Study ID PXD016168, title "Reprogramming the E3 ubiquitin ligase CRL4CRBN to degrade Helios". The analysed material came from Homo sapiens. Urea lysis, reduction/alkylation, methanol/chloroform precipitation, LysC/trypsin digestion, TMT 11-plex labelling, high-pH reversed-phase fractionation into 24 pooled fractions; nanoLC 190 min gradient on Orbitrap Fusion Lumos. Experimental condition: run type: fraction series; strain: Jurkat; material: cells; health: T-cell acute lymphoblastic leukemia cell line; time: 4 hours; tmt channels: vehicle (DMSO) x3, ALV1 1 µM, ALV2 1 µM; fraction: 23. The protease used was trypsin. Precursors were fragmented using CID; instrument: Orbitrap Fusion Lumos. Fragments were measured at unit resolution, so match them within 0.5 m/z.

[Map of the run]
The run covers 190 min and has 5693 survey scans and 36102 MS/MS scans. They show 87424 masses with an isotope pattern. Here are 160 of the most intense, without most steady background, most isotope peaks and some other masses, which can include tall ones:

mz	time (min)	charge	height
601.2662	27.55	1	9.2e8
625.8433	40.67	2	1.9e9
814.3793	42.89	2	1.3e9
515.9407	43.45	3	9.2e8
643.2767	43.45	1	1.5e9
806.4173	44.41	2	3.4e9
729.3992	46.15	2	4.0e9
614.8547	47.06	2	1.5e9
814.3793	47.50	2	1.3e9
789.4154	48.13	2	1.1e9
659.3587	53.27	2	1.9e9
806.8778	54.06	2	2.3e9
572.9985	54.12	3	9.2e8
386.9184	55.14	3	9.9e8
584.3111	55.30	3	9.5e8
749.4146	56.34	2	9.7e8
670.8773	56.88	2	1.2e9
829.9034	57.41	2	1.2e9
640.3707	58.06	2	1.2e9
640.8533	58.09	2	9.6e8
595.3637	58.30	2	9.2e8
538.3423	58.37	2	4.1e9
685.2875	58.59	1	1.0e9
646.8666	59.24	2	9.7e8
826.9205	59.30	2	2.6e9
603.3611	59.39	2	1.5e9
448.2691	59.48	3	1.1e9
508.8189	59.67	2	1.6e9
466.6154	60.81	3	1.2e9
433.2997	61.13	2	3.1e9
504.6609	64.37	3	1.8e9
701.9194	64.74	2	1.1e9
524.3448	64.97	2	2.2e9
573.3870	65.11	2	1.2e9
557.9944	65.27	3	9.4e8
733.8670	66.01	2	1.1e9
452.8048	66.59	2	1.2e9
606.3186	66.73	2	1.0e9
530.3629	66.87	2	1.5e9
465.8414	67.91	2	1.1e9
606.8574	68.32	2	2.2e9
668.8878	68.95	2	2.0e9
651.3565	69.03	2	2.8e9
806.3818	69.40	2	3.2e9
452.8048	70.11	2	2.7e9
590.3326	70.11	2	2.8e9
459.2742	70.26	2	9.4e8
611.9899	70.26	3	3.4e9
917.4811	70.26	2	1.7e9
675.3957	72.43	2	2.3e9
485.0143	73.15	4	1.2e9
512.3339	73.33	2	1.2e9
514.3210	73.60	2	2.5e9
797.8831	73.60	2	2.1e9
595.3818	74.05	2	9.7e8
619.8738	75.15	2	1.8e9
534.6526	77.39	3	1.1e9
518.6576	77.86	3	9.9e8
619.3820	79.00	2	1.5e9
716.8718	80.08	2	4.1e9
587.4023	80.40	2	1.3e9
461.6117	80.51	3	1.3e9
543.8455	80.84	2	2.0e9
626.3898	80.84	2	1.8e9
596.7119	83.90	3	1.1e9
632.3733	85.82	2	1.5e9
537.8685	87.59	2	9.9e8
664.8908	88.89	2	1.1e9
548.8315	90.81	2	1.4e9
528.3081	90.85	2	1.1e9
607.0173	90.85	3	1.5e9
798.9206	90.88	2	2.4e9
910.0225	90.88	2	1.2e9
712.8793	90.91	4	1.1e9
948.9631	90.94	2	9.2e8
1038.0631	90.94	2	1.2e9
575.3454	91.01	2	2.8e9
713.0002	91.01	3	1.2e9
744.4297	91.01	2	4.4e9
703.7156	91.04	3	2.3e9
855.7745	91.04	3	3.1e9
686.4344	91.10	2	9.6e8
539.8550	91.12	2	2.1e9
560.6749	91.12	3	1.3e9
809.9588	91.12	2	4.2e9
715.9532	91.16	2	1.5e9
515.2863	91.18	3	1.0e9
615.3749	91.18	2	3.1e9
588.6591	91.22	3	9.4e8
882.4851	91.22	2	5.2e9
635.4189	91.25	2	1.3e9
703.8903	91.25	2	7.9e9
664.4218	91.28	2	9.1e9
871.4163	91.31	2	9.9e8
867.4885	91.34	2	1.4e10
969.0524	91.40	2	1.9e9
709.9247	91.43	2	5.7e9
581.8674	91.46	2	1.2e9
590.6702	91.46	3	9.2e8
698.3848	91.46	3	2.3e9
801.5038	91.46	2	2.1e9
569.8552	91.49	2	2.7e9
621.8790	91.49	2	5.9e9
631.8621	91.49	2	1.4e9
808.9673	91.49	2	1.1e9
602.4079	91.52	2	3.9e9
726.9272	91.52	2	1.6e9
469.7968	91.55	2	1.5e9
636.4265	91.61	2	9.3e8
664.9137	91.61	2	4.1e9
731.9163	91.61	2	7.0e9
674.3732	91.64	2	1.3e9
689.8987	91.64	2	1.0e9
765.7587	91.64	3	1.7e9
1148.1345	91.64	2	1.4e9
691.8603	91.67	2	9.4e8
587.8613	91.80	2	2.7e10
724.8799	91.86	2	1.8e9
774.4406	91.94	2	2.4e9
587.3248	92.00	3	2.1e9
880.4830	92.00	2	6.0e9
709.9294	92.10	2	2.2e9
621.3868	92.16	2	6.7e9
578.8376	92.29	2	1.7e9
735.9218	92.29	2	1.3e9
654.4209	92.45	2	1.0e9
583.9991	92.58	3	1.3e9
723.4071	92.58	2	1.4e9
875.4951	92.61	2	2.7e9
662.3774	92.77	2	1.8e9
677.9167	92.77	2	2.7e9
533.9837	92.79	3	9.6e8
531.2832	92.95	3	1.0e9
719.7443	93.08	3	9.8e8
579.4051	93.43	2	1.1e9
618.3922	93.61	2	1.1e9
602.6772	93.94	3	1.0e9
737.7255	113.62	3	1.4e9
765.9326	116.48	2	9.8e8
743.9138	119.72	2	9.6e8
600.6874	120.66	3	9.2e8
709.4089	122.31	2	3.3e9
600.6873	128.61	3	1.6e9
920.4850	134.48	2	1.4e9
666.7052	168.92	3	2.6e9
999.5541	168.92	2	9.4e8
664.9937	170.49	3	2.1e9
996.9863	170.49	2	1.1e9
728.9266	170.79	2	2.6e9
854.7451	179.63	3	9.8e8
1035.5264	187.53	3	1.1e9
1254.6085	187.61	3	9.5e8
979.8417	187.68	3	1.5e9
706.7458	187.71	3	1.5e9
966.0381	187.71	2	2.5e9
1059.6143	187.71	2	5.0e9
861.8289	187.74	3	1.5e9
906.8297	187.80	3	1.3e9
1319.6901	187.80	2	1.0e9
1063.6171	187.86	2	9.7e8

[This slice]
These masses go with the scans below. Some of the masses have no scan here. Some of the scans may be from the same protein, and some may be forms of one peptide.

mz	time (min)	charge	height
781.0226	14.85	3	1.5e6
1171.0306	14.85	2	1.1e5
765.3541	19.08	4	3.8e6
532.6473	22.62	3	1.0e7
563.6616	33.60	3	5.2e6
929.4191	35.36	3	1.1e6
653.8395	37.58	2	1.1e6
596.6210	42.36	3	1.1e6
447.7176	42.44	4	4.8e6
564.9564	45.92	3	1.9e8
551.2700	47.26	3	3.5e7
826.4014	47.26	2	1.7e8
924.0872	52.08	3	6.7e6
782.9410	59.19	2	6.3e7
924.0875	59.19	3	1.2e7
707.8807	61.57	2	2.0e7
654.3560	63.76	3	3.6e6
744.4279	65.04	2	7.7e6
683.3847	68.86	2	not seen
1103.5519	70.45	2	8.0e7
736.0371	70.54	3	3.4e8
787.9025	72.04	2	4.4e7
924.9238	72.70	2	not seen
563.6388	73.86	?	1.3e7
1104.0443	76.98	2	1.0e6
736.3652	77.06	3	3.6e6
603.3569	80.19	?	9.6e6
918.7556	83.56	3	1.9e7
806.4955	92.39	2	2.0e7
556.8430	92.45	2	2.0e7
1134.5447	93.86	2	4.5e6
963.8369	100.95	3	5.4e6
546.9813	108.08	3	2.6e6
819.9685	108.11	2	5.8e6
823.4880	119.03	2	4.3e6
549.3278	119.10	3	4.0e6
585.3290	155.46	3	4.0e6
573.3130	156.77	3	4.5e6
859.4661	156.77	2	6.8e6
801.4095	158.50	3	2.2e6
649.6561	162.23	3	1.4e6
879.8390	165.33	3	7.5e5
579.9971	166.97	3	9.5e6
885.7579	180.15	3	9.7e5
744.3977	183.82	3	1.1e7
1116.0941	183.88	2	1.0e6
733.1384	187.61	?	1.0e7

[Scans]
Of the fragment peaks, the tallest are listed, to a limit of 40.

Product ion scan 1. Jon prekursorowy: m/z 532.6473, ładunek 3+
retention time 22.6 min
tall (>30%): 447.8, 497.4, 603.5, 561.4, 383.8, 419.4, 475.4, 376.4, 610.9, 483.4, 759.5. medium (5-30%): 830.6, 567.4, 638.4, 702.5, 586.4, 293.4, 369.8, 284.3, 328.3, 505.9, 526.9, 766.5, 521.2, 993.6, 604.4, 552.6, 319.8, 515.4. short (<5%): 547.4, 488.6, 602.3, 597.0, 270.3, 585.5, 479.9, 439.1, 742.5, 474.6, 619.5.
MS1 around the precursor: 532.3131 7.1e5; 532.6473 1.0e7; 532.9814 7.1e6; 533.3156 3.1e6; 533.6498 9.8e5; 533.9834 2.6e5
Assignment: [+229.1629]-EAHAQAGVQVK[+229.1629] 99%
Protein: Histone deacetylase 4 (HDAC4, P56524)
Peaks accounted for: y1 376.4, y2 475.4, y3 603.5, y4 702.5, y5 759.5, y6 830.6, y7(2+) 479.9, y8(2+) 515.4, y10(2+) 619.5, b3 567.4, b3(2+) 284.3, b4 638.4, b4(2+) 319.8, b5 766.5, b5(2+) 383.8, b6(2+) 419.4, b7(2+) 447.8, b8 993.6, b8(2+) 497.4, b9(2+) 561.4, b10(2+) 610.9, y3-H2O 585.5, y3-NH3 586.4, y5-NH3 742.5, prec-H2O(3+) 526.9, y3 iso1 604.4

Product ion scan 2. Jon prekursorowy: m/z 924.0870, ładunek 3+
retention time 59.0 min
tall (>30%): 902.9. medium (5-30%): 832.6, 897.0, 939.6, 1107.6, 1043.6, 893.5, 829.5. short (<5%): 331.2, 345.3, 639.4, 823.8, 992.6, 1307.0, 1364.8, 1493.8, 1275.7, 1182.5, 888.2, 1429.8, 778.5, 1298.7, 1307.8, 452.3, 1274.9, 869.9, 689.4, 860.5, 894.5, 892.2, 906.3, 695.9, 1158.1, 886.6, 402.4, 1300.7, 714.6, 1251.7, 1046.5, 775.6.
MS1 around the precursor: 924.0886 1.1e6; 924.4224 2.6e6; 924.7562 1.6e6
Assignment: [+229.1629]-SM[+15.9949]SQVDVDSGIENMEVDENDRR 99%
Protein: Ubiquitin conjugation factor E4 B (UBE4B, O95155)
Peaks accounted for: y2 331.2, y5(2+) 345.3, y10(2+) 639.4, y14(2+) 832.6, y16(2+) 939.6, b5 778.5, b6 893.5, b7 992.6, b8 1107.6, b10 1251.7, b12 1493.8, b6 iso1 894.5

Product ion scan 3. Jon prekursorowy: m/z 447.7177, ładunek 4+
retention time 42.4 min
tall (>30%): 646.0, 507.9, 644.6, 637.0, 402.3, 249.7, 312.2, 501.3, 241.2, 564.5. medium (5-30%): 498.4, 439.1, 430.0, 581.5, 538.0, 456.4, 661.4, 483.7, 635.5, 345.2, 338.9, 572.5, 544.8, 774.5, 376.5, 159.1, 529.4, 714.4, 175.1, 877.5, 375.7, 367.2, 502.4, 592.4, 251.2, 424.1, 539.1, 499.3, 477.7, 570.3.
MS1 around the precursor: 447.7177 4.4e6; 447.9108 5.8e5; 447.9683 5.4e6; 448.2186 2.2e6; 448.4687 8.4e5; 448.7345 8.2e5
Assignment: [+229.1629]-N[+0.9840]GVC[+57.0215]LHYSEWHR 98%
Protein: Trafficking protein particle complex subunit 1 (TRAPPC1, Q9Y5R8)
Peaks accounted for: y1 175.1, y2 312.2, y3 498.4, y3(2+) 249.7, y5 714.4, y6 877.5, y6(2+) 439.1, y7(2+) 507.9, y7(3+) 338.9, y8(2+) 564.5, y9(2+) 644.6, b1 345.2, b2 402.3, b3 501.3, b3(2+) 251.2, b4 661.4, b5 774.5, b6(2+) 456.4, b7(2+) 538.0, b8(2+) 581.5, b9(2+) 646.0, b8-H2O(2+) 572.5, b9-H2O(2+) 637.0, imm(W) 159.1, y3 iso1 499.3, b3 iso1 502.4

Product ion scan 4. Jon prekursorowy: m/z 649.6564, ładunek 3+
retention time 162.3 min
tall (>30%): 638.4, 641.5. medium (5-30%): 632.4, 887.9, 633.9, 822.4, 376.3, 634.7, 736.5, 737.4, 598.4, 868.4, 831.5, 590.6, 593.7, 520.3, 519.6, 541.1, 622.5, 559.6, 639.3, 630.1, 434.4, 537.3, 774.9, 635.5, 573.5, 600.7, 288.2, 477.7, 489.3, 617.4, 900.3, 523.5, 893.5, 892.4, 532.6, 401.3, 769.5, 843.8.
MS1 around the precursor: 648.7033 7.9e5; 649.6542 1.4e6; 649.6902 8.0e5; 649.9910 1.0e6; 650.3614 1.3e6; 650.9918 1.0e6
Assignment: [+229.1629]-VPFYMSTDC[+57.0215]ESILR 80%
Protein: MAP/microtubule affinity-regulating kinase 4 (MARK4, Q96L34), if the peptide is right
Peaks accounted for: y2 288.2, y3 401.3, y5 617.4, y7 892.4, b3 573.5, b4 736.5

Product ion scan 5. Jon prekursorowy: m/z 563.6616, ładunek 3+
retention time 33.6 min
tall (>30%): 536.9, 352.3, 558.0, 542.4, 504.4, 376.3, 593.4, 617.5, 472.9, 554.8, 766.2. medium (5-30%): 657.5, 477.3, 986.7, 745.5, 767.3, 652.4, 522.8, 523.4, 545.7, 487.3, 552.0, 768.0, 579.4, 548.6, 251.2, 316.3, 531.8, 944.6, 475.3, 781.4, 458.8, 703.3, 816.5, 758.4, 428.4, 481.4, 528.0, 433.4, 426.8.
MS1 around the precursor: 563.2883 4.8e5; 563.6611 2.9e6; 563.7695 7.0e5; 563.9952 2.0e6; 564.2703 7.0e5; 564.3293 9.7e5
Assignment: [+229.1629]-RDSDIQQLQK[+229.1629] 99%
Protein: Mediator of RNA polymerase II transcription subunit 4 (MED4, Q9NPJ6)
Peaks accounted for: y1 376.3, y2 504.4, y3 617.5, y4 745.5, y6 986.7, y9(2+) 652.4, b2(2+) 251.2, b4 703.3, b4(2+) 352.3, b5 816.5, b6 944.6, b6(2+) 472.9, b7(2+) 536.9, b8(2+) 593.4, b9(2+) 657.5, y2-NH3 487.3, y5-H2O(2+) 428.4, b7-H2O(2+) 528.0, prec-H2O(3+) 558.0

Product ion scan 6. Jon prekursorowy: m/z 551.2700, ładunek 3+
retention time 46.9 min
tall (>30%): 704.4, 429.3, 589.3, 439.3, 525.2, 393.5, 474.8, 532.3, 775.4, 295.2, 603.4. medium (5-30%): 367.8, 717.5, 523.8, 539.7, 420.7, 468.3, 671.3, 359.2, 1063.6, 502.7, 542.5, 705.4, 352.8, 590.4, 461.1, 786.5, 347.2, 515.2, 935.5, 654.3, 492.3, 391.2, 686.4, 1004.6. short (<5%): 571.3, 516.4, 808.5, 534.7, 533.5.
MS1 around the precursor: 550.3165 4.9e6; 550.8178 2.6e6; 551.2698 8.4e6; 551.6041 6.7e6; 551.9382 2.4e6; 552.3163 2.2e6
Assignment: [+229.1629]-YPLNC[+57.0215]ADPTSER 99%
Protein: Tyrosine-protein phosphatase non-receptor type 11 (PTPN11, Q06124)
Peaks accounted for: y3 391.2, y4 492.3, y5 589.3, y5(2+) 295.2, y6 704.4, y6(2+) 352.8, y7 775.4, y8 935.5, y8(2+) 468.3, y9(2+) 525.2, b3 603.4, b4 717.5, b4(2+) 359.2, b5(2+) 439.3, b6(2+) 474.8, b7 1063.6, b7(2+) 532.3, y5-H2O 571.3, y6-H2O 686.4, y5 iso1 590.4, y6 iso1 705.4

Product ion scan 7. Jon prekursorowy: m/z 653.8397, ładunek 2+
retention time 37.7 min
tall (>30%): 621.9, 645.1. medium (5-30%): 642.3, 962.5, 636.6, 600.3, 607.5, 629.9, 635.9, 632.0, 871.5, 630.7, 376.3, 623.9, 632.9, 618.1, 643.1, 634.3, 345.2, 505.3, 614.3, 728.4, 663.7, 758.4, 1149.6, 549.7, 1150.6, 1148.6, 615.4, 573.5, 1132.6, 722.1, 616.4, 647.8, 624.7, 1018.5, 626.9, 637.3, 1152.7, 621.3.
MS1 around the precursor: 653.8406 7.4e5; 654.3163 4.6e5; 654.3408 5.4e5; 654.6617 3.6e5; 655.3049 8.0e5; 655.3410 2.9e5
Assignment: [+229.1629]-DGGNAGGIFNR 99%
Protein: Poly [ADP-ribose] polymerase tankyrase-1 (TNKS, O95271)
Peaks accounted for: y10 962.5, b1 345.2, b4 573.5, b7 758.4, b8 871.5, b9 1018.5, b10 1132.6, prec-H2O(2+) 645.1

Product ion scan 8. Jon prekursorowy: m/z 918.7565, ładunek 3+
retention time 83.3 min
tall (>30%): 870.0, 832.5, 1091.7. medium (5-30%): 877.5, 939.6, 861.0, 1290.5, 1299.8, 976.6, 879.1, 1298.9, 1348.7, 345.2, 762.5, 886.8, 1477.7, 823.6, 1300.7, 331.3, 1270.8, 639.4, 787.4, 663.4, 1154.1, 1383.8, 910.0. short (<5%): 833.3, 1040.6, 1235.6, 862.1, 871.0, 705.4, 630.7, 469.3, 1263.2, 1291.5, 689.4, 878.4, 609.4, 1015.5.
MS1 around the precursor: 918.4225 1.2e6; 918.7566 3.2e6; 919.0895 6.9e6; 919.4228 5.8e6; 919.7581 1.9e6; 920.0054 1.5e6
Compared with scan 2, this peptide measures about 15.99 Da lighter. The peaks in common include that scan's y2, y5(2+), y10(2+), y14(2+) and y16(2+). Shifted by that mass: that scan's b5 to 762.5, b6 to 877.5, b7 to 976.6, b8 to 1091.7, b10 to 1235.6.
Assignment: [+229.1629]-SMSQVDVDSGIENMEVDENDRR 99%
Protein: Ubiquitin conjugation factor E4 B (UBE4B, O95155)
Peaks accounted for: y2 331.3, y5 689.4, y5(2+) 345.2, y10(2+) 639.4, y14(2+) 832.5, y16(2+) 939.6, y20(2+) 1154.1, b4 663.4, b5 762.5, b6 877.5, b7 976.6, b8 1091.7, b10 1235.6, b11 1348.7, b12 1477.7, b21(2+) 1290.5, y8-NH3 1015.5, y14-H2O(2+) 823.6, b6 iso1 878.4

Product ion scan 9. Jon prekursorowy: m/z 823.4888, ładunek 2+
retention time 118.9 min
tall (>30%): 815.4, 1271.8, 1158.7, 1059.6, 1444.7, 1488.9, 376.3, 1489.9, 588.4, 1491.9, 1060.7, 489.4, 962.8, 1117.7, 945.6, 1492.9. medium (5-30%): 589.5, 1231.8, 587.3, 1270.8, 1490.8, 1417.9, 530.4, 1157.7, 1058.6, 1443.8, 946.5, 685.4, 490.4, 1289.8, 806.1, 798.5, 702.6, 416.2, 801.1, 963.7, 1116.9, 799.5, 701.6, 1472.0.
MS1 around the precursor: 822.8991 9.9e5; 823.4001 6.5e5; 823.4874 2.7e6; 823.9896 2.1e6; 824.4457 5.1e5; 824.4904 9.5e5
Assignment: [+229.1629]-GENGPGGFIVLK[+229.1629] 99%
Protein: StAR-related lipid transfer protein 3 (STARD3, Q14849)
Peaks accounted for: y1 376.3, y2 489.4, y3 588.4, y4 701.6, y7 962.8, y8 1059.6, y9 1116.9, b2 416.2, b3 530.4, b4 587.3, b7 798.5, b8 945.6, b9 1058.6, b10 1157.7, b11 1270.8, prec-NH3(2+) 815.4, b8 iso1 946.5, y7 iso1 963.7, y8 iso1 1060.7

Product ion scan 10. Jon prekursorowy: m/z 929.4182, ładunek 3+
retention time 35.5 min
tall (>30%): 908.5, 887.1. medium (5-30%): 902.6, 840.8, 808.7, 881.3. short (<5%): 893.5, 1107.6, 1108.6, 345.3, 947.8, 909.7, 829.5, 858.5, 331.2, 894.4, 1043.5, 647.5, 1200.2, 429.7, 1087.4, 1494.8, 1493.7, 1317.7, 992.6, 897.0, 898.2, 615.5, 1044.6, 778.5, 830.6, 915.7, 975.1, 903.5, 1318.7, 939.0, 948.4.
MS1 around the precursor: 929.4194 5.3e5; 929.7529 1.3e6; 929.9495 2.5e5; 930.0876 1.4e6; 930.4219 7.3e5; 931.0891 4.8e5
Relative to scan 2, the neutral mass is about 15.99 Da heavier. Shared peaks include that scan's b5, b6, b7, b8, b12, y2 and y5(2+). Shifted by that mass, divided by the ion's charge: scan 2's y10(2+) to 647.5, y14(2+) to 840.8, y16(2+) to 947.8.
Assignment: [+229.1629]-SM[+15.9949]SQVDVDSGIENM[+15.9949]EVDENDRR 90%
Protein: Ubiquitin conjugation factor E4 B (UBE4B, O95155)
Peaks accounted for: y2 331.2, y5(2+) 345.3, y10(2+) 647.5, y14(2+) 840.8, y16(2+) 947.8, b5 778.5, b6 893.5, b7 992.6, b8 1107.6, b12 1493.7, b6 iso1 894.4, b8 iso1 1108.6, b12 iso1 1494.8

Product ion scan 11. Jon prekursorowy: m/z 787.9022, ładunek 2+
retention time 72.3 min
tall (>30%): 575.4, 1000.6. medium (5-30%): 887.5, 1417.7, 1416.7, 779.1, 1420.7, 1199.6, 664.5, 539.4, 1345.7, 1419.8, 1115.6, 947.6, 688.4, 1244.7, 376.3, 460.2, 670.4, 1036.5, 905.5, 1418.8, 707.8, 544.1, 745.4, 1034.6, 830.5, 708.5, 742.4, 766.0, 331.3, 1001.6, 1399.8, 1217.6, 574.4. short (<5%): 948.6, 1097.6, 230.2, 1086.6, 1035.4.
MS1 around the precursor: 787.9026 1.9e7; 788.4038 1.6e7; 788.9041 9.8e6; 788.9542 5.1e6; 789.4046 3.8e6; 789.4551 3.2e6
Assignment: [+229.1629]-TEDLGC[+57.0215]MYK[+229.1629] 99%
Protein: Cullin-3 (CUL3, Q13618)
Peaks accounted for: y1 376.3, y2 539.4, y3 670.4, y4 830.5, y5 887.5, y6 1000.6, y7 1115.6, y8 1244.7, b1 331.3, b2 460.2, b3 575.4, b4 688.4, b5 745.4, b6 905.5, b7 1036.5, b8 1199.6, y7-H2O 1097.6, prec-H2O(2+) 779.1, y6 iso1 1001.6

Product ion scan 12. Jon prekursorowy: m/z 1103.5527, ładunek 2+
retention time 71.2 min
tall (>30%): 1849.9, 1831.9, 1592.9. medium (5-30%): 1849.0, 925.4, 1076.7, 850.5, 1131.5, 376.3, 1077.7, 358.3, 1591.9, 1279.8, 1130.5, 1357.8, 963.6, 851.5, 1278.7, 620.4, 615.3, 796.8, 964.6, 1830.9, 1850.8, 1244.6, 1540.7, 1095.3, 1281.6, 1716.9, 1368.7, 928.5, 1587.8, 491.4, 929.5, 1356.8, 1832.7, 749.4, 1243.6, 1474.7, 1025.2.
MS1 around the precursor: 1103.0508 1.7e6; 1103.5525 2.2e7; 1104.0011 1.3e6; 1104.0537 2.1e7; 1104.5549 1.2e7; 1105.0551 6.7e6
Assignment: [+229.1629]-QPC[+57.0215]PSESDIITEEDK[+229.1629] 99%
Protein: PC4 and SFRS1-interacting protein (PSIP1, O75475)
Peaks accounted for: y1 376.3, y2 491.4, y3 620.4, y4 749.4, y5 850.5, y6 963.6, y7 1076.7, y9 1278.7, y12 1591.9, y12(2+) 796.8, y14 1849.0, y14(2+) 925.4, b1 358.3, b3 615.3, b6 928.5, b8 1130.5, b9 1243.6, b10 1356.8, b14 1830.9, y14-NH3 1831.9, y5 iso1 851.5, y6 iso1 964.6, y7 iso1 1077.7

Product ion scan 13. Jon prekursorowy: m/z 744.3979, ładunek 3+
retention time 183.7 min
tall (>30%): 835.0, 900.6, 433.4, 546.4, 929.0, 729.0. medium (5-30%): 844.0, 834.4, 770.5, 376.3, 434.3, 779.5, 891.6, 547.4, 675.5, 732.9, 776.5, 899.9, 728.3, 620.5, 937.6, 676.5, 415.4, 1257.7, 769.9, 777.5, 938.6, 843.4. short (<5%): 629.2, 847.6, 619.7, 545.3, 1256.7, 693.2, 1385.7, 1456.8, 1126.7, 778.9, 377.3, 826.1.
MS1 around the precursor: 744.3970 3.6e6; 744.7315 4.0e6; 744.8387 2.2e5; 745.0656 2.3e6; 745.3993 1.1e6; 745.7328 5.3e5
Assignment: [+229.1629]-GQFLDFSTMQATELGK[+229.1629] 99%
Protein: Protein PRRC2A (PRRC2A, P48634)
Peaks accounted for: y1 376.3, y2 433.4, y3 546.4, y5 776.5, y6 847.6, b6 937.6, b9 1256.7, b11(2+) 728.3, b13(2+) 843.4, b13-H2O(2+) 834.4, y4 or b4 675.5, b14(2+) or y14-H2O(2+) 899.9, y1 iso1 377.3, y2 iso1 434.3, y3 iso1 547.4, y5 iso1 777.5, b6 iso1 938.6

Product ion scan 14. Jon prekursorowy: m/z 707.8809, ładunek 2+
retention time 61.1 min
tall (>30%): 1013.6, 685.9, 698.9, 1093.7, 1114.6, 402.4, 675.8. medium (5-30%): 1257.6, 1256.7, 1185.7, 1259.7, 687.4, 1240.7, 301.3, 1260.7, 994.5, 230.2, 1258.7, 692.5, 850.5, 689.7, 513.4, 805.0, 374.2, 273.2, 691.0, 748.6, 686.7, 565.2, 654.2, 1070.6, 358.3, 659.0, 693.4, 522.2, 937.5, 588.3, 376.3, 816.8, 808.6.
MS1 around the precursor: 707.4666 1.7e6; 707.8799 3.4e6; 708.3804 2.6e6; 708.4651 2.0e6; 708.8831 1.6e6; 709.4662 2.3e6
Assignment: [+229.1629]-ATPSTYSGVFR 99%
Protein: Protein PRRC2A (PRRC2A, P48634)
Peaks accounted for: y5 565.2, y9 1013.6, y10 1114.6, b1 301.3, b2 402.4, b5 687.4, b6 850.5, b7 937.5, b8 994.5, b9 1093.7, b10 1240.7, a1 273.2, a2 374.2, prec-H2O(2+) 698.9

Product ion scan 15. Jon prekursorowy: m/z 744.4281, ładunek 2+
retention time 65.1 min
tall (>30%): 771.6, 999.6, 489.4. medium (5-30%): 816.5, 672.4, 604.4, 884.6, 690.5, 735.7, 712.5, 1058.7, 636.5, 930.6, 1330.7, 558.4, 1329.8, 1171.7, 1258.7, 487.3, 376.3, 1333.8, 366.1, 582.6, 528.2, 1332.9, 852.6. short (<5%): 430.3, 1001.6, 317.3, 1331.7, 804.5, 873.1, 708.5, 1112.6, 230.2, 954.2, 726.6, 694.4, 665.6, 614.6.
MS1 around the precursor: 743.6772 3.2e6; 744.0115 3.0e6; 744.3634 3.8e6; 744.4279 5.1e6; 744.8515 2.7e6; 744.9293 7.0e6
Assignment: [+229.1629]-SLGANPDDLK[+229.1629] 99%
Protein: Kinesin-like protein KIF16B (KIF16B, Q96L93)
Peaks accounted for: y1 376.3, y2 489.4, y3 604.4, y5 816.5, y6 930.6, y7 1001.6, y8 1058.7, y9 1171.7, b1 317.3, b2 430.3, b3 487.3, b4 558.4, b5 672.4, b7 884.6, b8 999.6, b9 1112.6, prec-H2O(2+) 735.7

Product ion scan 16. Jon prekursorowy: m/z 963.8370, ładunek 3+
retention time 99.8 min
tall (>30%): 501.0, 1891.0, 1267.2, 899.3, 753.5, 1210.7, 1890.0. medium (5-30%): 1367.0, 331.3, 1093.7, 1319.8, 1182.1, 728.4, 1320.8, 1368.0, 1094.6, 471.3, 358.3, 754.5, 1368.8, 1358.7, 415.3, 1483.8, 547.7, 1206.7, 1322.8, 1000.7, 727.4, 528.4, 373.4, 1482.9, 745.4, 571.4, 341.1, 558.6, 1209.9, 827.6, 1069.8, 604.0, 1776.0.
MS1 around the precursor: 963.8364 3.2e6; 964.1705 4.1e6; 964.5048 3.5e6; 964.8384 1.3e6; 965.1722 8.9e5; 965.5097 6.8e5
Assignment: [+229.1629]-QLGPQPQDIIYYEDGVVPTTDRR 99%
Protein: T-cell antigen CD7 (CD7, P09564)
Peaks accounted for: y2 331.3, y6 745.4, y6(2+) 373.4, y9 1000.7, y9(2+) 501.0, y10(2+) 558.6, y15(2+) 899.3, y20(2+) 1182.1, y21(2+) 1209.9, b1 358.3, b2 471.3, b3 528.4, b5 753.5, b8 1093.7, b9 1206.7, b9(2+) 604.0, b10 1319.8, b11 1482.9, b14 1890.0, y6-H2O 727.4, y6-NH3 728.4, y7-NH3 827.6, b5 iso1 754.5, b8 iso1 1094.6, b10 iso1 1320.8

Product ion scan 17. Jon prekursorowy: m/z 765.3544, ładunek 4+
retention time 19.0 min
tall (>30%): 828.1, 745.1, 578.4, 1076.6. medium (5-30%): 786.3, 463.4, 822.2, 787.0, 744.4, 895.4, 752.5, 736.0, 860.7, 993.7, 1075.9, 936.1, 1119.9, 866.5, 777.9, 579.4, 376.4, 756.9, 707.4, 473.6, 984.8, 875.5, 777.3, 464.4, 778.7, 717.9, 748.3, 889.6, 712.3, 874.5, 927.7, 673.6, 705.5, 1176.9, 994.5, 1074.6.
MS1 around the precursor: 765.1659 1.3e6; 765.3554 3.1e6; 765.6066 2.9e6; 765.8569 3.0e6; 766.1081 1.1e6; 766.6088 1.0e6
Assignment: [+229.1629]-TLNGGSDAQDGNQPQHN[+0.9840]GESNEDSK[+229.1629] 65% or [+229.1629]-TLN[+0.9840]GGSDAQDGNQPQHNGESNEDSK[+229.1629] 15% or [+229.1629]-TLNGGSDAQDGNQPQ[+0.9840]HNGESNEDSK[+229.1629] 5%
The fragments leave the site open.
Protein: PC4 and SFRS1-interacting protein (PSIP1, O75475)
Peaks accounted for, taking the likeliest candidate: y1 376.4, y2 463.4, y3 578.4, y4 707.4, y12(2+) 786.3, y15(2+) 936.1, y16(2+) 993.7, y17(3+) 705.5, b7 874.5, b13(2+) 744.4, b19(2+) 1075.9, b20(2+) 1119.9, b21(2+) 1176.9, y2 iso1 464.4, y3 iso1 579.4

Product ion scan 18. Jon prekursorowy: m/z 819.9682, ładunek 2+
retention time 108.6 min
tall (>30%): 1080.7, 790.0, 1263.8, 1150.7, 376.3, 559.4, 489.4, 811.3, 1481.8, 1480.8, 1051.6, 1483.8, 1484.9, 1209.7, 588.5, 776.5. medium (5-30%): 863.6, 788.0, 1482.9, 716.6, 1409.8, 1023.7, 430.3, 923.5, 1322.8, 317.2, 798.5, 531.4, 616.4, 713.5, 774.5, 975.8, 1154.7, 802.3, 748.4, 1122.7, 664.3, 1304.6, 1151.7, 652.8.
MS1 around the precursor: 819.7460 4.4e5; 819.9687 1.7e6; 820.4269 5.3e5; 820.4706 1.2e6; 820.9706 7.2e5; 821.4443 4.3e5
Assignment: [+229.1629]-SLEGC[+57.0215]FQVIK[+229.1629] 99%
Protein: Ubiquitin-like modifier-activating enzyme 6 (UBA6, A0AVT1)
Peaks accounted for: y1 376.3, y2 489.4, y3 588.5, y4 716.6, y5 863.6, y6 1023.7, y7 1080.7, y8 1209.7, y9 1322.8, b1 317.2, b2 430.3, b3 559.4, b4 616.4, b5 776.5, b6 923.5, b7 1051.6, b8 1150.7, b9 1263.8, a3 531.4, prec-H2O(2+) 811.3, b8 iso1 1151.7

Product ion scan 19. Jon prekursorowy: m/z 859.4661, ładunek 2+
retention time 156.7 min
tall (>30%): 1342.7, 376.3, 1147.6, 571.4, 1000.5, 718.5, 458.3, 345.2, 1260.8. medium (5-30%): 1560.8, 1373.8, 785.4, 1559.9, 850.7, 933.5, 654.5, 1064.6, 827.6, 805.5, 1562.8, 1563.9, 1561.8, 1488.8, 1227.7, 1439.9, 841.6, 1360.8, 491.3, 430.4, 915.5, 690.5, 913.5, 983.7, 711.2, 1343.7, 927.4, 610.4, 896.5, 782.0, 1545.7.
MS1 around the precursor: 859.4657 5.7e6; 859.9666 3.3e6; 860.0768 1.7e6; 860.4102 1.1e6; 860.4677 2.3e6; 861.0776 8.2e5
Assignment: [+229.1629]-DLLFSQMYDK[+229.1629] 99%
Protein: Vacuolar protein sorting-associated protein 8 homolog (VPS8, Q8N3P4)
Peaks accounted for: y1 376.3, y2 491.3, y3 654.5, y4 785.4, y5 913.5, y6 1000.5, y7 1147.6, y8 1260.8, y9 1373.8, b1 345.2, b2 458.3, b3 571.4, b4 718.5, b5 805.5, b6 933.5, b7 1064.6, b8 1227.7, b9 1342.7, y5-NH3 896.5, b6-H2O 915.5, a2 430.4, a4 690.5, prec-H2O(2+) 850.7, b9 iso1 1343.7

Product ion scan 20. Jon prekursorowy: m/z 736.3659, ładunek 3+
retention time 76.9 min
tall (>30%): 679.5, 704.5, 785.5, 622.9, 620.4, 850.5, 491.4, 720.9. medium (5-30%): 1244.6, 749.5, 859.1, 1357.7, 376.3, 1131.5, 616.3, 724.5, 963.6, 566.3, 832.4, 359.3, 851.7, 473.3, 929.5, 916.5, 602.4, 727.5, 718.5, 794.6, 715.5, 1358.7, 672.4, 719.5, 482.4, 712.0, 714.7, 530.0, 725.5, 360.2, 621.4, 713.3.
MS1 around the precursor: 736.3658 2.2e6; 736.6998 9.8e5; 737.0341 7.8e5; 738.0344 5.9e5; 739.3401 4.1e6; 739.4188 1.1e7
Relative to scan 12, this peptide measures about 0.99 Da heavier. Recurring here: that scan's y1, y2, y3, y4, y5 and y6.
Assignment: [+229.1629]-Q[+0.9840]PC[+57.0215]PSESDIITEEDK[+229.1629] 99%
Protein: PC4 and SFRS1-interacting protein (PSIP1, O75475)
Peaks accounted for: y1 376.3, y2 491.4, y3 620.4, y4 749.5, y5 850.5, y6 963.6, y6(2+) 482.4, y10(2+) 704.5, b1 359.3, b3 616.3, b4 713.3, b6 929.5, b8 1131.5, b8(2+) 566.3, b9 1244.6, b9(2+) 622.9, b10 1357.7, b10(2+) 679.5, b12(2+) 794.6, b13(2+) 859.1, y2-H2O 473.3, y3-H2O 602.4, y5-H2O 832.4, y7-H2O(2+) 530.0, b11-H2O(2+) 720.9, b12-H2O(2+) 785.5, y3 iso1 621.4, y5 iso1 851.7, b10 iso1 1358.7

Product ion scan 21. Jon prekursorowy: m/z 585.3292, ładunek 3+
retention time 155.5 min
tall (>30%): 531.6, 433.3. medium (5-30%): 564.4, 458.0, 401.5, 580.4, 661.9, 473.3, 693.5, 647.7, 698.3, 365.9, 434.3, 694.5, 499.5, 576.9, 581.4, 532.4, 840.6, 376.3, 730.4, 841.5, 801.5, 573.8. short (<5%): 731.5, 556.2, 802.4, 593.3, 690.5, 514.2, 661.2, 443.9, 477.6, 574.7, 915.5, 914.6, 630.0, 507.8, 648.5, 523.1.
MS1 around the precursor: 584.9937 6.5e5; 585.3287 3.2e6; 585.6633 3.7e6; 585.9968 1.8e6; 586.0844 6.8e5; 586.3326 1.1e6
Assignment: [+229.1629]-SFEHALM[+15.9949]LFGK[+229.1629] 99%
Protein: Mesoderm induction early response protein 3 (MIER3, Q7Z3K6)
Peaks accounted for: y1 376.3, y2 433.3, y3 580.4, y4 693.5, y5 840.6, b3 593.3, b4 730.4, b4(2+) 365.9, b5 801.5, b5(2+) 401.5, b6 914.6, b6(2+) 458.0, b7(2+) 531.6, y2 iso1 434.3

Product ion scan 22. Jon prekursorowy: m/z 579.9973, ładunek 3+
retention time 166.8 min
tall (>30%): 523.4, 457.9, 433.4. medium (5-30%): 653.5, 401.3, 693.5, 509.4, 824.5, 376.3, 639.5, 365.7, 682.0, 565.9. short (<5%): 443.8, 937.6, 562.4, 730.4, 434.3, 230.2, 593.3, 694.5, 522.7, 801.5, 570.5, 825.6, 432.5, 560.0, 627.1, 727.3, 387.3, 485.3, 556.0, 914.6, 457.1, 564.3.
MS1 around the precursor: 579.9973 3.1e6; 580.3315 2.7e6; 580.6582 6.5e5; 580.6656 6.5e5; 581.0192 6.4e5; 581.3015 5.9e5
Relative to scan 21, this peptide measures about 16.00 Da lighter. Shared peaks include scan 21's b4(2+), b5, b5(2+), b6, b6(2+), y1, y2 and y4. Moved by the same mass, divided by the ion's charge: scan 21's b7(2+) to 523.4, y5 to 824.5.
Assignment: [+229.1629]-SFEHALMLFGK[+229.1629] 99%
Protein: Mesoderm induction early response protein 3 (MIER3, Q7Z3K6)
Peaks accounted for: y1 376.3, y2 433.4, y4 693.5, y5 824.5, y6 937.6, b4 730.4, b4(2+) 365.7, b5 801.5, b5(2+) 401.3, b6 914.6, b6(2+) 457.9, b7(2+) 523.4, b9(2+) 653.5, b10(2+) 682.0, y3-H2O 562.4, y2 iso1 434.3, y4 iso1 694.5, y5 iso1 825.6

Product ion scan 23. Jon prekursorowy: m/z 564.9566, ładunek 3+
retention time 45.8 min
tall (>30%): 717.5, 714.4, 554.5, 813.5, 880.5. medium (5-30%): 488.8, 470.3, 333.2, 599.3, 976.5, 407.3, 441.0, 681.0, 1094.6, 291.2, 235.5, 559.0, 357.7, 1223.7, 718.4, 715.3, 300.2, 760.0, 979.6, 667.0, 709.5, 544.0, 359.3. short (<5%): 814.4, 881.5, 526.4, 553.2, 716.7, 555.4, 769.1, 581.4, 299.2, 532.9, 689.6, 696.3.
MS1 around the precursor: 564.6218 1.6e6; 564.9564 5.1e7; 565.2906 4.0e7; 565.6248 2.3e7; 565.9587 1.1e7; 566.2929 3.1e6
Assignment: [+229.1629]-GPGLYYVDEHGTR 99%
Protein: Proteasome subunit beta type-8 (PSMB8, P28062)
Peaks accounted for: y3 333.2, y4 470.3, y5 599.3, y5(2+) 300.2, y6 714.4, y6(2+) 357.7, y7 813.5, y7(2+) 407.3, y8 976.5, y8(2+) 488.8, b4 554.5, b5 717.5, b5(2+) 359.3, b6 880.5, b6(2+) 441.0, b7 979.6, b8 1094.6, b9 1223.7, b10(2+) 681.0, b11(2+) 709.5, b12(2+) 760.0, y5-H2O 581.4, y6-H2O 696.3, a4 526.4, prec-H2O(3+) 559.0, b4 iso1 555.4, y6 iso1 715.3, b5 iso1 718.4, y7 iso1 814.4, b6 iso1 881.5

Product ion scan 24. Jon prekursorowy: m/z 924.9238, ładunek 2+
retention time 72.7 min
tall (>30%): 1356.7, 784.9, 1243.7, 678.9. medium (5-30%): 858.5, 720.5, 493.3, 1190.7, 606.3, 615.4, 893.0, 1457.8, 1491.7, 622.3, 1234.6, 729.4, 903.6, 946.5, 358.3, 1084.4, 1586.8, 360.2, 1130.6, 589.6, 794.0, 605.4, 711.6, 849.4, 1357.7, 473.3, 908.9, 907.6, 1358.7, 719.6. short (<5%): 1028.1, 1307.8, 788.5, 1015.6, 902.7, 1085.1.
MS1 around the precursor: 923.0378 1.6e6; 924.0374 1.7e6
Relative to scan 12, the neutral mass is about 357.26 Da lighter. Recurring here: scan 12's b1, b3, b8, b9 and b10. Moved by the same mass: that scan's y5 to 493.3 (y4 here), y6 to 606.3 (y5 here), y12 to 1234.6 (y11 here), y14 to 1491.7 (y13 here).
Assignment: [+229.1629]-QPC[+57.0215]PSESDIITEED 99%
Protein: PC4 and SFRS1-interacting protein (PSIP1, O75475)
Peaks accounted for: y4 493.3, y5 606.3, y11 1234.6, y13 1491.7, b1 358.3, b3 615.4, b7 1015.6, b8 1130.6, b9 1243.7, b10 1356.7, b11 1457.8, b12 1586.8, b10 iso1 1357.7

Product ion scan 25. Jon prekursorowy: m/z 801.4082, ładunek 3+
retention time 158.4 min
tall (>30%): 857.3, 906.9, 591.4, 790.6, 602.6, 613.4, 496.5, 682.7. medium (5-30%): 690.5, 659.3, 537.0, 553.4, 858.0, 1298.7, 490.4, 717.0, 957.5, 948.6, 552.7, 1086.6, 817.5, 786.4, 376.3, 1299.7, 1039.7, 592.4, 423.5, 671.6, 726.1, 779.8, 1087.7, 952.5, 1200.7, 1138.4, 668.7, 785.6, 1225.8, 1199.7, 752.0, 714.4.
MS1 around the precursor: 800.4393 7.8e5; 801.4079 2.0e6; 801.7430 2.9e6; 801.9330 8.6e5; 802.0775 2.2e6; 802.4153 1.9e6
Assignment: [+229.1629]-AIYHMLNMC[+57.0215]SFDVTNK[+229.1629] 99%
Protein: V-type proton ATPase 116 kDa subunit a 2 (ATP6V0A2, Q9Y487)
Peaks accounted for: y1 376.3, y2 490.4, y3 591.4, y4 690.5, y6 952.5, y7 1039.7, y8 1199.7, y11(2+) 779.8, b4 714.4, b5(2+) 423.5, b7(2+) 537.0, b8(2+) 602.6, b9(2+) 682.7, b10(2+) 726.1, b12(2+) 857.3, b10-H2O(2+) 717.0, b11-H2O(2+) 790.6, a5 817.5, y3 iso1 592.4

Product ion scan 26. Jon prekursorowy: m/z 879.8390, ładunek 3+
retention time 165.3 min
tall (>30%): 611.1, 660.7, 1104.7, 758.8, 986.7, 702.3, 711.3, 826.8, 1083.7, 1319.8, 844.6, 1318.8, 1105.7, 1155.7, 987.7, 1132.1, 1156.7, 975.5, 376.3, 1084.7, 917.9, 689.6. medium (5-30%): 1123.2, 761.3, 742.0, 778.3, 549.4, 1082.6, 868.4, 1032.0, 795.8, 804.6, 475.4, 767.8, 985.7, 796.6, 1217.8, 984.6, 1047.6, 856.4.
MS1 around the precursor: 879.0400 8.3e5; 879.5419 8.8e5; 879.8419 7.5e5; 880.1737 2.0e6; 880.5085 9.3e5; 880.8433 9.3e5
Assignment: [+229.1629]-GVYPPIQVHVTLGNEDLTVK[+229.1629] 99%
Protein: [Pyruvate dehydrogenase (acetyl-transferring)] kinase isozyme 1, mitochondrial (PDK1, Q15118)
Peaks accounted for: y1 376.3, y2 475.4, y4 689.6, y5 804.6, y7 1047.6, y8 1104.7, y9 1217.8, y10 1318.8, y12(2+) 778.3, b3 549.4, b6 856.4, b7 984.6, b8 1083.7, b9(2+) 611.1, b10 1319.8, b10(2+) 660.7, b11(2+) 711.3, b12(2+) 767.8, b13(2+) 795.8, b15(2+) 917.9, b16(2+) 975.5, b17(2+) 1032.0, b19(2+) 1132.1, b8 iso1 1084.7, y8 iso1 1105.7

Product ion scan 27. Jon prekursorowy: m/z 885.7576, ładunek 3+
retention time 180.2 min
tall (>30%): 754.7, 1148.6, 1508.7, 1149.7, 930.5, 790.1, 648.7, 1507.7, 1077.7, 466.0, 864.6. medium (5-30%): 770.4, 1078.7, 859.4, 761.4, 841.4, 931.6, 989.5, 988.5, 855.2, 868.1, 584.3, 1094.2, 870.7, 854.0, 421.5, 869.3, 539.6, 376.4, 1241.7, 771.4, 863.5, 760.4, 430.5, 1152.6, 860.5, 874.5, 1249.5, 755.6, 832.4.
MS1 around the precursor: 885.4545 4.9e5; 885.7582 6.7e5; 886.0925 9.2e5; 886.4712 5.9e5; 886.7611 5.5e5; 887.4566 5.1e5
Assignment: [+229.1629]-ENWTVAFAPDGSYFAWSQGHR 99%
Protein: WD repeat and SOCS box-containing protein 1 (WSB1, Q9Y6I7)
Peaks accounted for: y5 584.3, y6 770.4, y7 841.4, y8 988.5, y11(2+) 648.7, y13 1507.7, y13(2+) 754.7, y14(2+) 790.1, y15(2+) 863.5, b4 760.4, b5 859.4, b6 930.5, b6(2+) 466.0, b7 1077.7, b8 1148.6, y6 iso1 771.4, b5 iso1 860.5, b6 iso1 931.6, b7 iso1 1078.7, b8 iso1 1149.7

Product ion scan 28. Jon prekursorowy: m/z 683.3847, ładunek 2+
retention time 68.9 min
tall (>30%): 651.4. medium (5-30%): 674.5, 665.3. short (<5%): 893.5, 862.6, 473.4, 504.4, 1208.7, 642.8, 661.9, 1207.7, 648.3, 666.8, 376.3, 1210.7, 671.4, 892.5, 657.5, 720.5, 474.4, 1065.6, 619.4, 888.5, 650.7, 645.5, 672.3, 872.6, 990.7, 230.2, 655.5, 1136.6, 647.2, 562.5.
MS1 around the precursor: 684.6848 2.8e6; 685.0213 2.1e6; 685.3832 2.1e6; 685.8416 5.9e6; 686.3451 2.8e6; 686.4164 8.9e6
Assignment: none found

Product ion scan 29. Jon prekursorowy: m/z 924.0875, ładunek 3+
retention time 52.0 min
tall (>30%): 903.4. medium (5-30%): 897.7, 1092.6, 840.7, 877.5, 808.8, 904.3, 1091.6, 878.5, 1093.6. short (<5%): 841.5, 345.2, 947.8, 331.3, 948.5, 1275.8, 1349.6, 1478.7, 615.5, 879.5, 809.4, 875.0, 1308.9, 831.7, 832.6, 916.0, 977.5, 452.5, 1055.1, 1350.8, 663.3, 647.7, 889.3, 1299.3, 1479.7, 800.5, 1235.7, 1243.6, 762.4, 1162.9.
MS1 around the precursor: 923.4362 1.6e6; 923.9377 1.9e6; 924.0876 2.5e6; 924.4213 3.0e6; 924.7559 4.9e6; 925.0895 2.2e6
Compared with scan 10, the neutral mass is about 15.99 Da lighter. Recurring here: scan 10's y2, y5(2+), y14(2+) and y16(2+). Moved by the same mass: that scan's b6 to 877.5, b8 to 1091.6.
Assignment: [+229.1629]-SMSQVDVDSGIENM[+15.9949]EVDENDRR 90%
Protein: Ubiquitin conjugation factor E4 B (UBE4B, O95155)
Peaks accounted for: y2 331.3, y5(2+) 345.2, y7 903.4, y14(2+) 840.7, y15(2+) 897.7, y16(2+) 947.8, b4 663.3, b6 877.5, b8 1091.6, b10 1235.7, y10-H2O 1275.8, a7 948.5, b6 iso1 878.5, y7 iso1 904.3

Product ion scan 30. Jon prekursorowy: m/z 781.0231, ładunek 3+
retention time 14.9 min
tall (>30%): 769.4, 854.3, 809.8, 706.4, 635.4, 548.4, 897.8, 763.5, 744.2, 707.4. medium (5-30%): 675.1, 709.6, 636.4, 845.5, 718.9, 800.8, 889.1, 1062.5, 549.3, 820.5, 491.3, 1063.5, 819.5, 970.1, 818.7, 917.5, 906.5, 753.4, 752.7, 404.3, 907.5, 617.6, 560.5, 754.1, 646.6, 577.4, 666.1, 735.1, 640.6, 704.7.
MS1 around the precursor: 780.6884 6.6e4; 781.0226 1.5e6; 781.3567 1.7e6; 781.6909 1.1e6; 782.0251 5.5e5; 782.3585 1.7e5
Assignment: [+229.1629]-M[+15.9949]AEEGGGGQGDGGSSLASGSTQR 99%
Protein: F-box only protein 28 (FBXO28, Q9NVF7)
Peaks accounted for: y3 404.3, y4 491.3, y5 548.4, y6 635.4, y8 819.5, y9 906.5, y14(2+) 640.6, y15(2+) 704.7, b3 577.4, b5 763.5, b6 820.5, b9 1062.5, b12(2+) 646.6, b13(2+) 675.1, b17(2+) 854.3, b18(2+) 897.8, y7 or b4 706.4, y19(2+) or b16(2+) 818.7, y6 iso1 636.4, b9 iso1 1063.5

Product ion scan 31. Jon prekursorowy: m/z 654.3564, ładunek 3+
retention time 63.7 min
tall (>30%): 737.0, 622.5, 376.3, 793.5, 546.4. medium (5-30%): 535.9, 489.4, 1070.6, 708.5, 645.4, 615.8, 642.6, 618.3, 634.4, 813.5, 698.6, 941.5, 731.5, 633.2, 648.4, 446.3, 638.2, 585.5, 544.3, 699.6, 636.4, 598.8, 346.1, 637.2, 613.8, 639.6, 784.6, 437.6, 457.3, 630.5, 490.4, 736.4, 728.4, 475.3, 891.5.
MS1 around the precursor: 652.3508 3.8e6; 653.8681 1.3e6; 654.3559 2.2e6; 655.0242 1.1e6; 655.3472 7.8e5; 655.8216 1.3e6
Assignment: [+229.1629]-QVQLDQEC[+57.0215]GQGLK[+229.1629] 99%
Protein: Zinc finger protein 212 (ZNF212, Q9UDV6)
Peaks accounted for: y1 376.3, y2 489.4, y3 546.4, y5 731.5, y6 891.5, y6(2+) 446.3, b2 457.3, b3 585.5, b4 698.6, b5 813.5, b6 941.5, b7 1070.6, b7(2+) 535.9, b8(2+) 615.8, b10(2+) 708.5, b11(2+) 737.0, b12(2+) 793.5, b12-H2O(2+) 784.6, prec-H2O(3+) 648.4, y2 iso1 490.4

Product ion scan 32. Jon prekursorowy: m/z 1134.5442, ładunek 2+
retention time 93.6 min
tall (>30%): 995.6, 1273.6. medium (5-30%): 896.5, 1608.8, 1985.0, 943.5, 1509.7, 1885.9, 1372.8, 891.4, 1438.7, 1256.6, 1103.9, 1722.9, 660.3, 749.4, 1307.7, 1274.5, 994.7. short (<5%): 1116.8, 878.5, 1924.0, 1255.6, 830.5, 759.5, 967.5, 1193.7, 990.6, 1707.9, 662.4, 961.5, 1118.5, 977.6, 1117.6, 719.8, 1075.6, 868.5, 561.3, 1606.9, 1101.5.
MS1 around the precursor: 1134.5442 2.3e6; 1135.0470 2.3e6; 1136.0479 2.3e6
Assignment: [+229.1629]-DSETSFVPTNMAVNYVQH 99%
Protein: Splicing factor C9orf78 (C9orf78, Q9NZ63)
Peaks accounted for: y5 660.3, y6 759.5, y7 830.5, y8 961.5, y9 1075.6, y11 1273.6, y12 1372.8, y14 1606.9, y15 1707.9, y17 1924.0, b3 561.3, b4 662.4, b5 749.4, b6 896.5, b7 995.6, b9 1193.7, b10 1307.7, b11 1438.7, b12 1509.7, b13 1608.8, b14 1722.9, b15 1885.9, b16 1985.0, y8-H2O 943.5, y11-H2O 1255.6, y11-NH3 1256.6, b6-H2O 878.5, b7-H2O 977.6, a6 868.5, a7 967.5, y11 iso1 1274.5

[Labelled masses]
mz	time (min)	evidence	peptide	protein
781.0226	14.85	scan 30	[+229.1629]-M[+15.9949]AEEGGGGQGDGGSSLASGSTQR	FBXO28
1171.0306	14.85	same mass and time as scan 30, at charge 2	[+229.1629]-M[+15.9949]AEEGGGGQGDGGSSLASGSTQR	FBXO28
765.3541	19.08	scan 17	[+229.1629]-TLNGGSDAQDGNQPQHN[+0.9840]GESNEDSK[+229.1629] (site uncertain)	PSIP1
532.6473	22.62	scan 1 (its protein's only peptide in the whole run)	[+229.1629]-EAHAQAGVQVK[+229.1629]	HDAC4 (rests on one peptide)
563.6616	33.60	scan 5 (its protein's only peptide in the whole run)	[+229.1629]-RDSDIQQLQK[+229.1629]	MED4 (rests on one peptide)
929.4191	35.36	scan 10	[+229.1629]-SM[+15.9949]SQVDVDSGIENM[+15.9949]EVDENDRR	UBE4B
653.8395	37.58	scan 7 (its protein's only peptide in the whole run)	[+229.1629]-DGGNAGGIFNR	TNKS (rests on one peptide)
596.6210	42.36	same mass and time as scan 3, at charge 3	[+229.1629]-N[+0.9840]GVC[+57.0215]LHYSEWHR	TRAPPC1
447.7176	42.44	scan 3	[+229.1629]-N[+0.9840]GVC[+57.0215]LHYSEWHR	TRAPPC1
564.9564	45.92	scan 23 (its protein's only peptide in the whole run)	[+229.1629]-GPGLYYVDEHGTR	PSMB8 (rests on one peptide)
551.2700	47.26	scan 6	[+229.1629]-YPLNC[+57.0215]ADPTSER	PTPN11
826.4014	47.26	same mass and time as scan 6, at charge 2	[+229.1629]-YPLNC[+57.0215]ADPTSER	PTPN11
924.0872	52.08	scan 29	[+229.1629]-SMSQVDVDSGIENM[+15.9949]EVDENDRR	UBE4B
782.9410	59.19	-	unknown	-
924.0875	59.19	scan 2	[+229.1629]-SM[+15.9949]SQVDVDSGIENMEVDENDRR	UBE4B
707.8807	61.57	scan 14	[+229.1629]-ATPSTYSGVFR	PRRC2A
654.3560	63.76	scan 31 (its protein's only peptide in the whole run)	[+229.1629]-QVQLDQEC[+57.0215]GQGLK[+229.1629]	ZNF212 (rests on one peptide)
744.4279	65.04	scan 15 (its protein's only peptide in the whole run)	[+229.1629]-SLGANPDDLK[+229.1629]	KIF16B (rests on one peptide)
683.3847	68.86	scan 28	unknown	-
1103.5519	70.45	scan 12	[+229.1629]-QPC[+57.0215]PSESDIITEEDK[+229.1629]	PSIP1
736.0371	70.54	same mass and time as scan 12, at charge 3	[+229.1629]-QPC[+57.0215]PSESDIITEEDK[+229.1629]	PSIP1
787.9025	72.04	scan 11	[+229.1629]-TEDLGC[+57.0215]MYK[+229.1629]	CUL3
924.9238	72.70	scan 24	[+229.1629]-QPC[+57.0215]PSESDIITEED	PSIP1
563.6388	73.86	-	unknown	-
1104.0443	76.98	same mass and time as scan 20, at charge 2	[+229.1629]-Q[+0.9840]PC[+57.0215]PSESDIITEEDK[+229.1629]	PSIP1
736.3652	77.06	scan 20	[+229.1629]-Q[+0.9840]PC[+57.0215]PSESDIITEEDK[+229.1629]	PSIP1
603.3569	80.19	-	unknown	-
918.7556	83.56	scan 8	[+229.1629]-SMSQVDVDSGIENMEVDENDRR	UBE4B
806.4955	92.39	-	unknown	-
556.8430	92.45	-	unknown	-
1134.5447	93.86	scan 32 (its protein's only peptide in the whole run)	[+229.1629]-DSETSFVPTNMAVNYVQH	C9orf78 (rests on one peptide)
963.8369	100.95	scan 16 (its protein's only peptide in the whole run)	[+229.1629]-QLGPQPQDIIYYEDGVVPTTDRR	CD7 (rests on one peptide)
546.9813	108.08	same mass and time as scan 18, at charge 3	[+229.1629]-SLEGC[+57.0215]FQVIK[+229.1629]	UBA6
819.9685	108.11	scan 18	[+229.1629]-SLEGC[+57.0215]FQVIK[+229.1629]	UBA6
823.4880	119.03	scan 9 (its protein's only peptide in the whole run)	[+229.1629]-GENGPGGFIVLK[+229.1629]	STARD3 (rests on one peptide)
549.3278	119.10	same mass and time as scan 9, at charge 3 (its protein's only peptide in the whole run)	[+229.1629]-GENGPGGFIVLK[+229.1629]	STARD3 (rests on one peptide)
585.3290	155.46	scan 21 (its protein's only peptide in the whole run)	[+229.1629]-SFEHALM[+15.9949]LFGK[+229.1629]	MIER3 (rests on one peptide)
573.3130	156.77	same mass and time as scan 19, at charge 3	[+229.1629]-DLLFSQMYDK[+229.1629]	VPS8
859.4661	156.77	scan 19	[+229.1629]-DLLFSQMYDK[+229.1629]	VPS8
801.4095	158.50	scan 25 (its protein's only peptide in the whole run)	[+229.1629]-AIYHMLNMC[+57.0215]SFDVTNK[+229.1629]	ATP6V0A2 (rests on one peptide)
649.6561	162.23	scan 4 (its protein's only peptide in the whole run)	[+229.1629]-VPFYMSTDC[+57.0215]ESILR (uncertain)	MARK4, if the peptide is right (rests on one peptide)
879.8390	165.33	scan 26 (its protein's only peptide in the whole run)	[+229.1629]-GVYPPIQVHVTLGNEDLTVK[+229.1629]	PDK1 (rests on one peptide)
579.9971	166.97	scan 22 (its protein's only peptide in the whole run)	[+229.1629]-SFEHALMLFGK[+229.1629]	MIER3 (rests on one peptide)
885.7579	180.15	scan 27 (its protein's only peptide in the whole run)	[+229.1629]-ENWTVAFAPDGSYFAWSQGHR	WSB1 (rests on one peptide)
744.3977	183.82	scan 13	[+229.1629]-GQFLDFSTMQATELGK[+229.1629]	PRRC2A
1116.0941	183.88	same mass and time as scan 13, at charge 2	[+229.1629]-GQFLDFSTMQATELGK[+229.1629]	PRRC2A
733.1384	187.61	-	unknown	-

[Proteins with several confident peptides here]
- Scans 12, 17, 20 and 24: 3 peptides of PC4 and SFRS1-interacting protein (PSIP1, O75475). These scans cover residues 202-216 and 477-501 of its 530 residues.
- Scans 13 and 14: 2 peptides of Protein PRRC2A (PRRC2A, P48634). These scans cover residues 1899-1914 and 2092-2102 of its 2157 residues.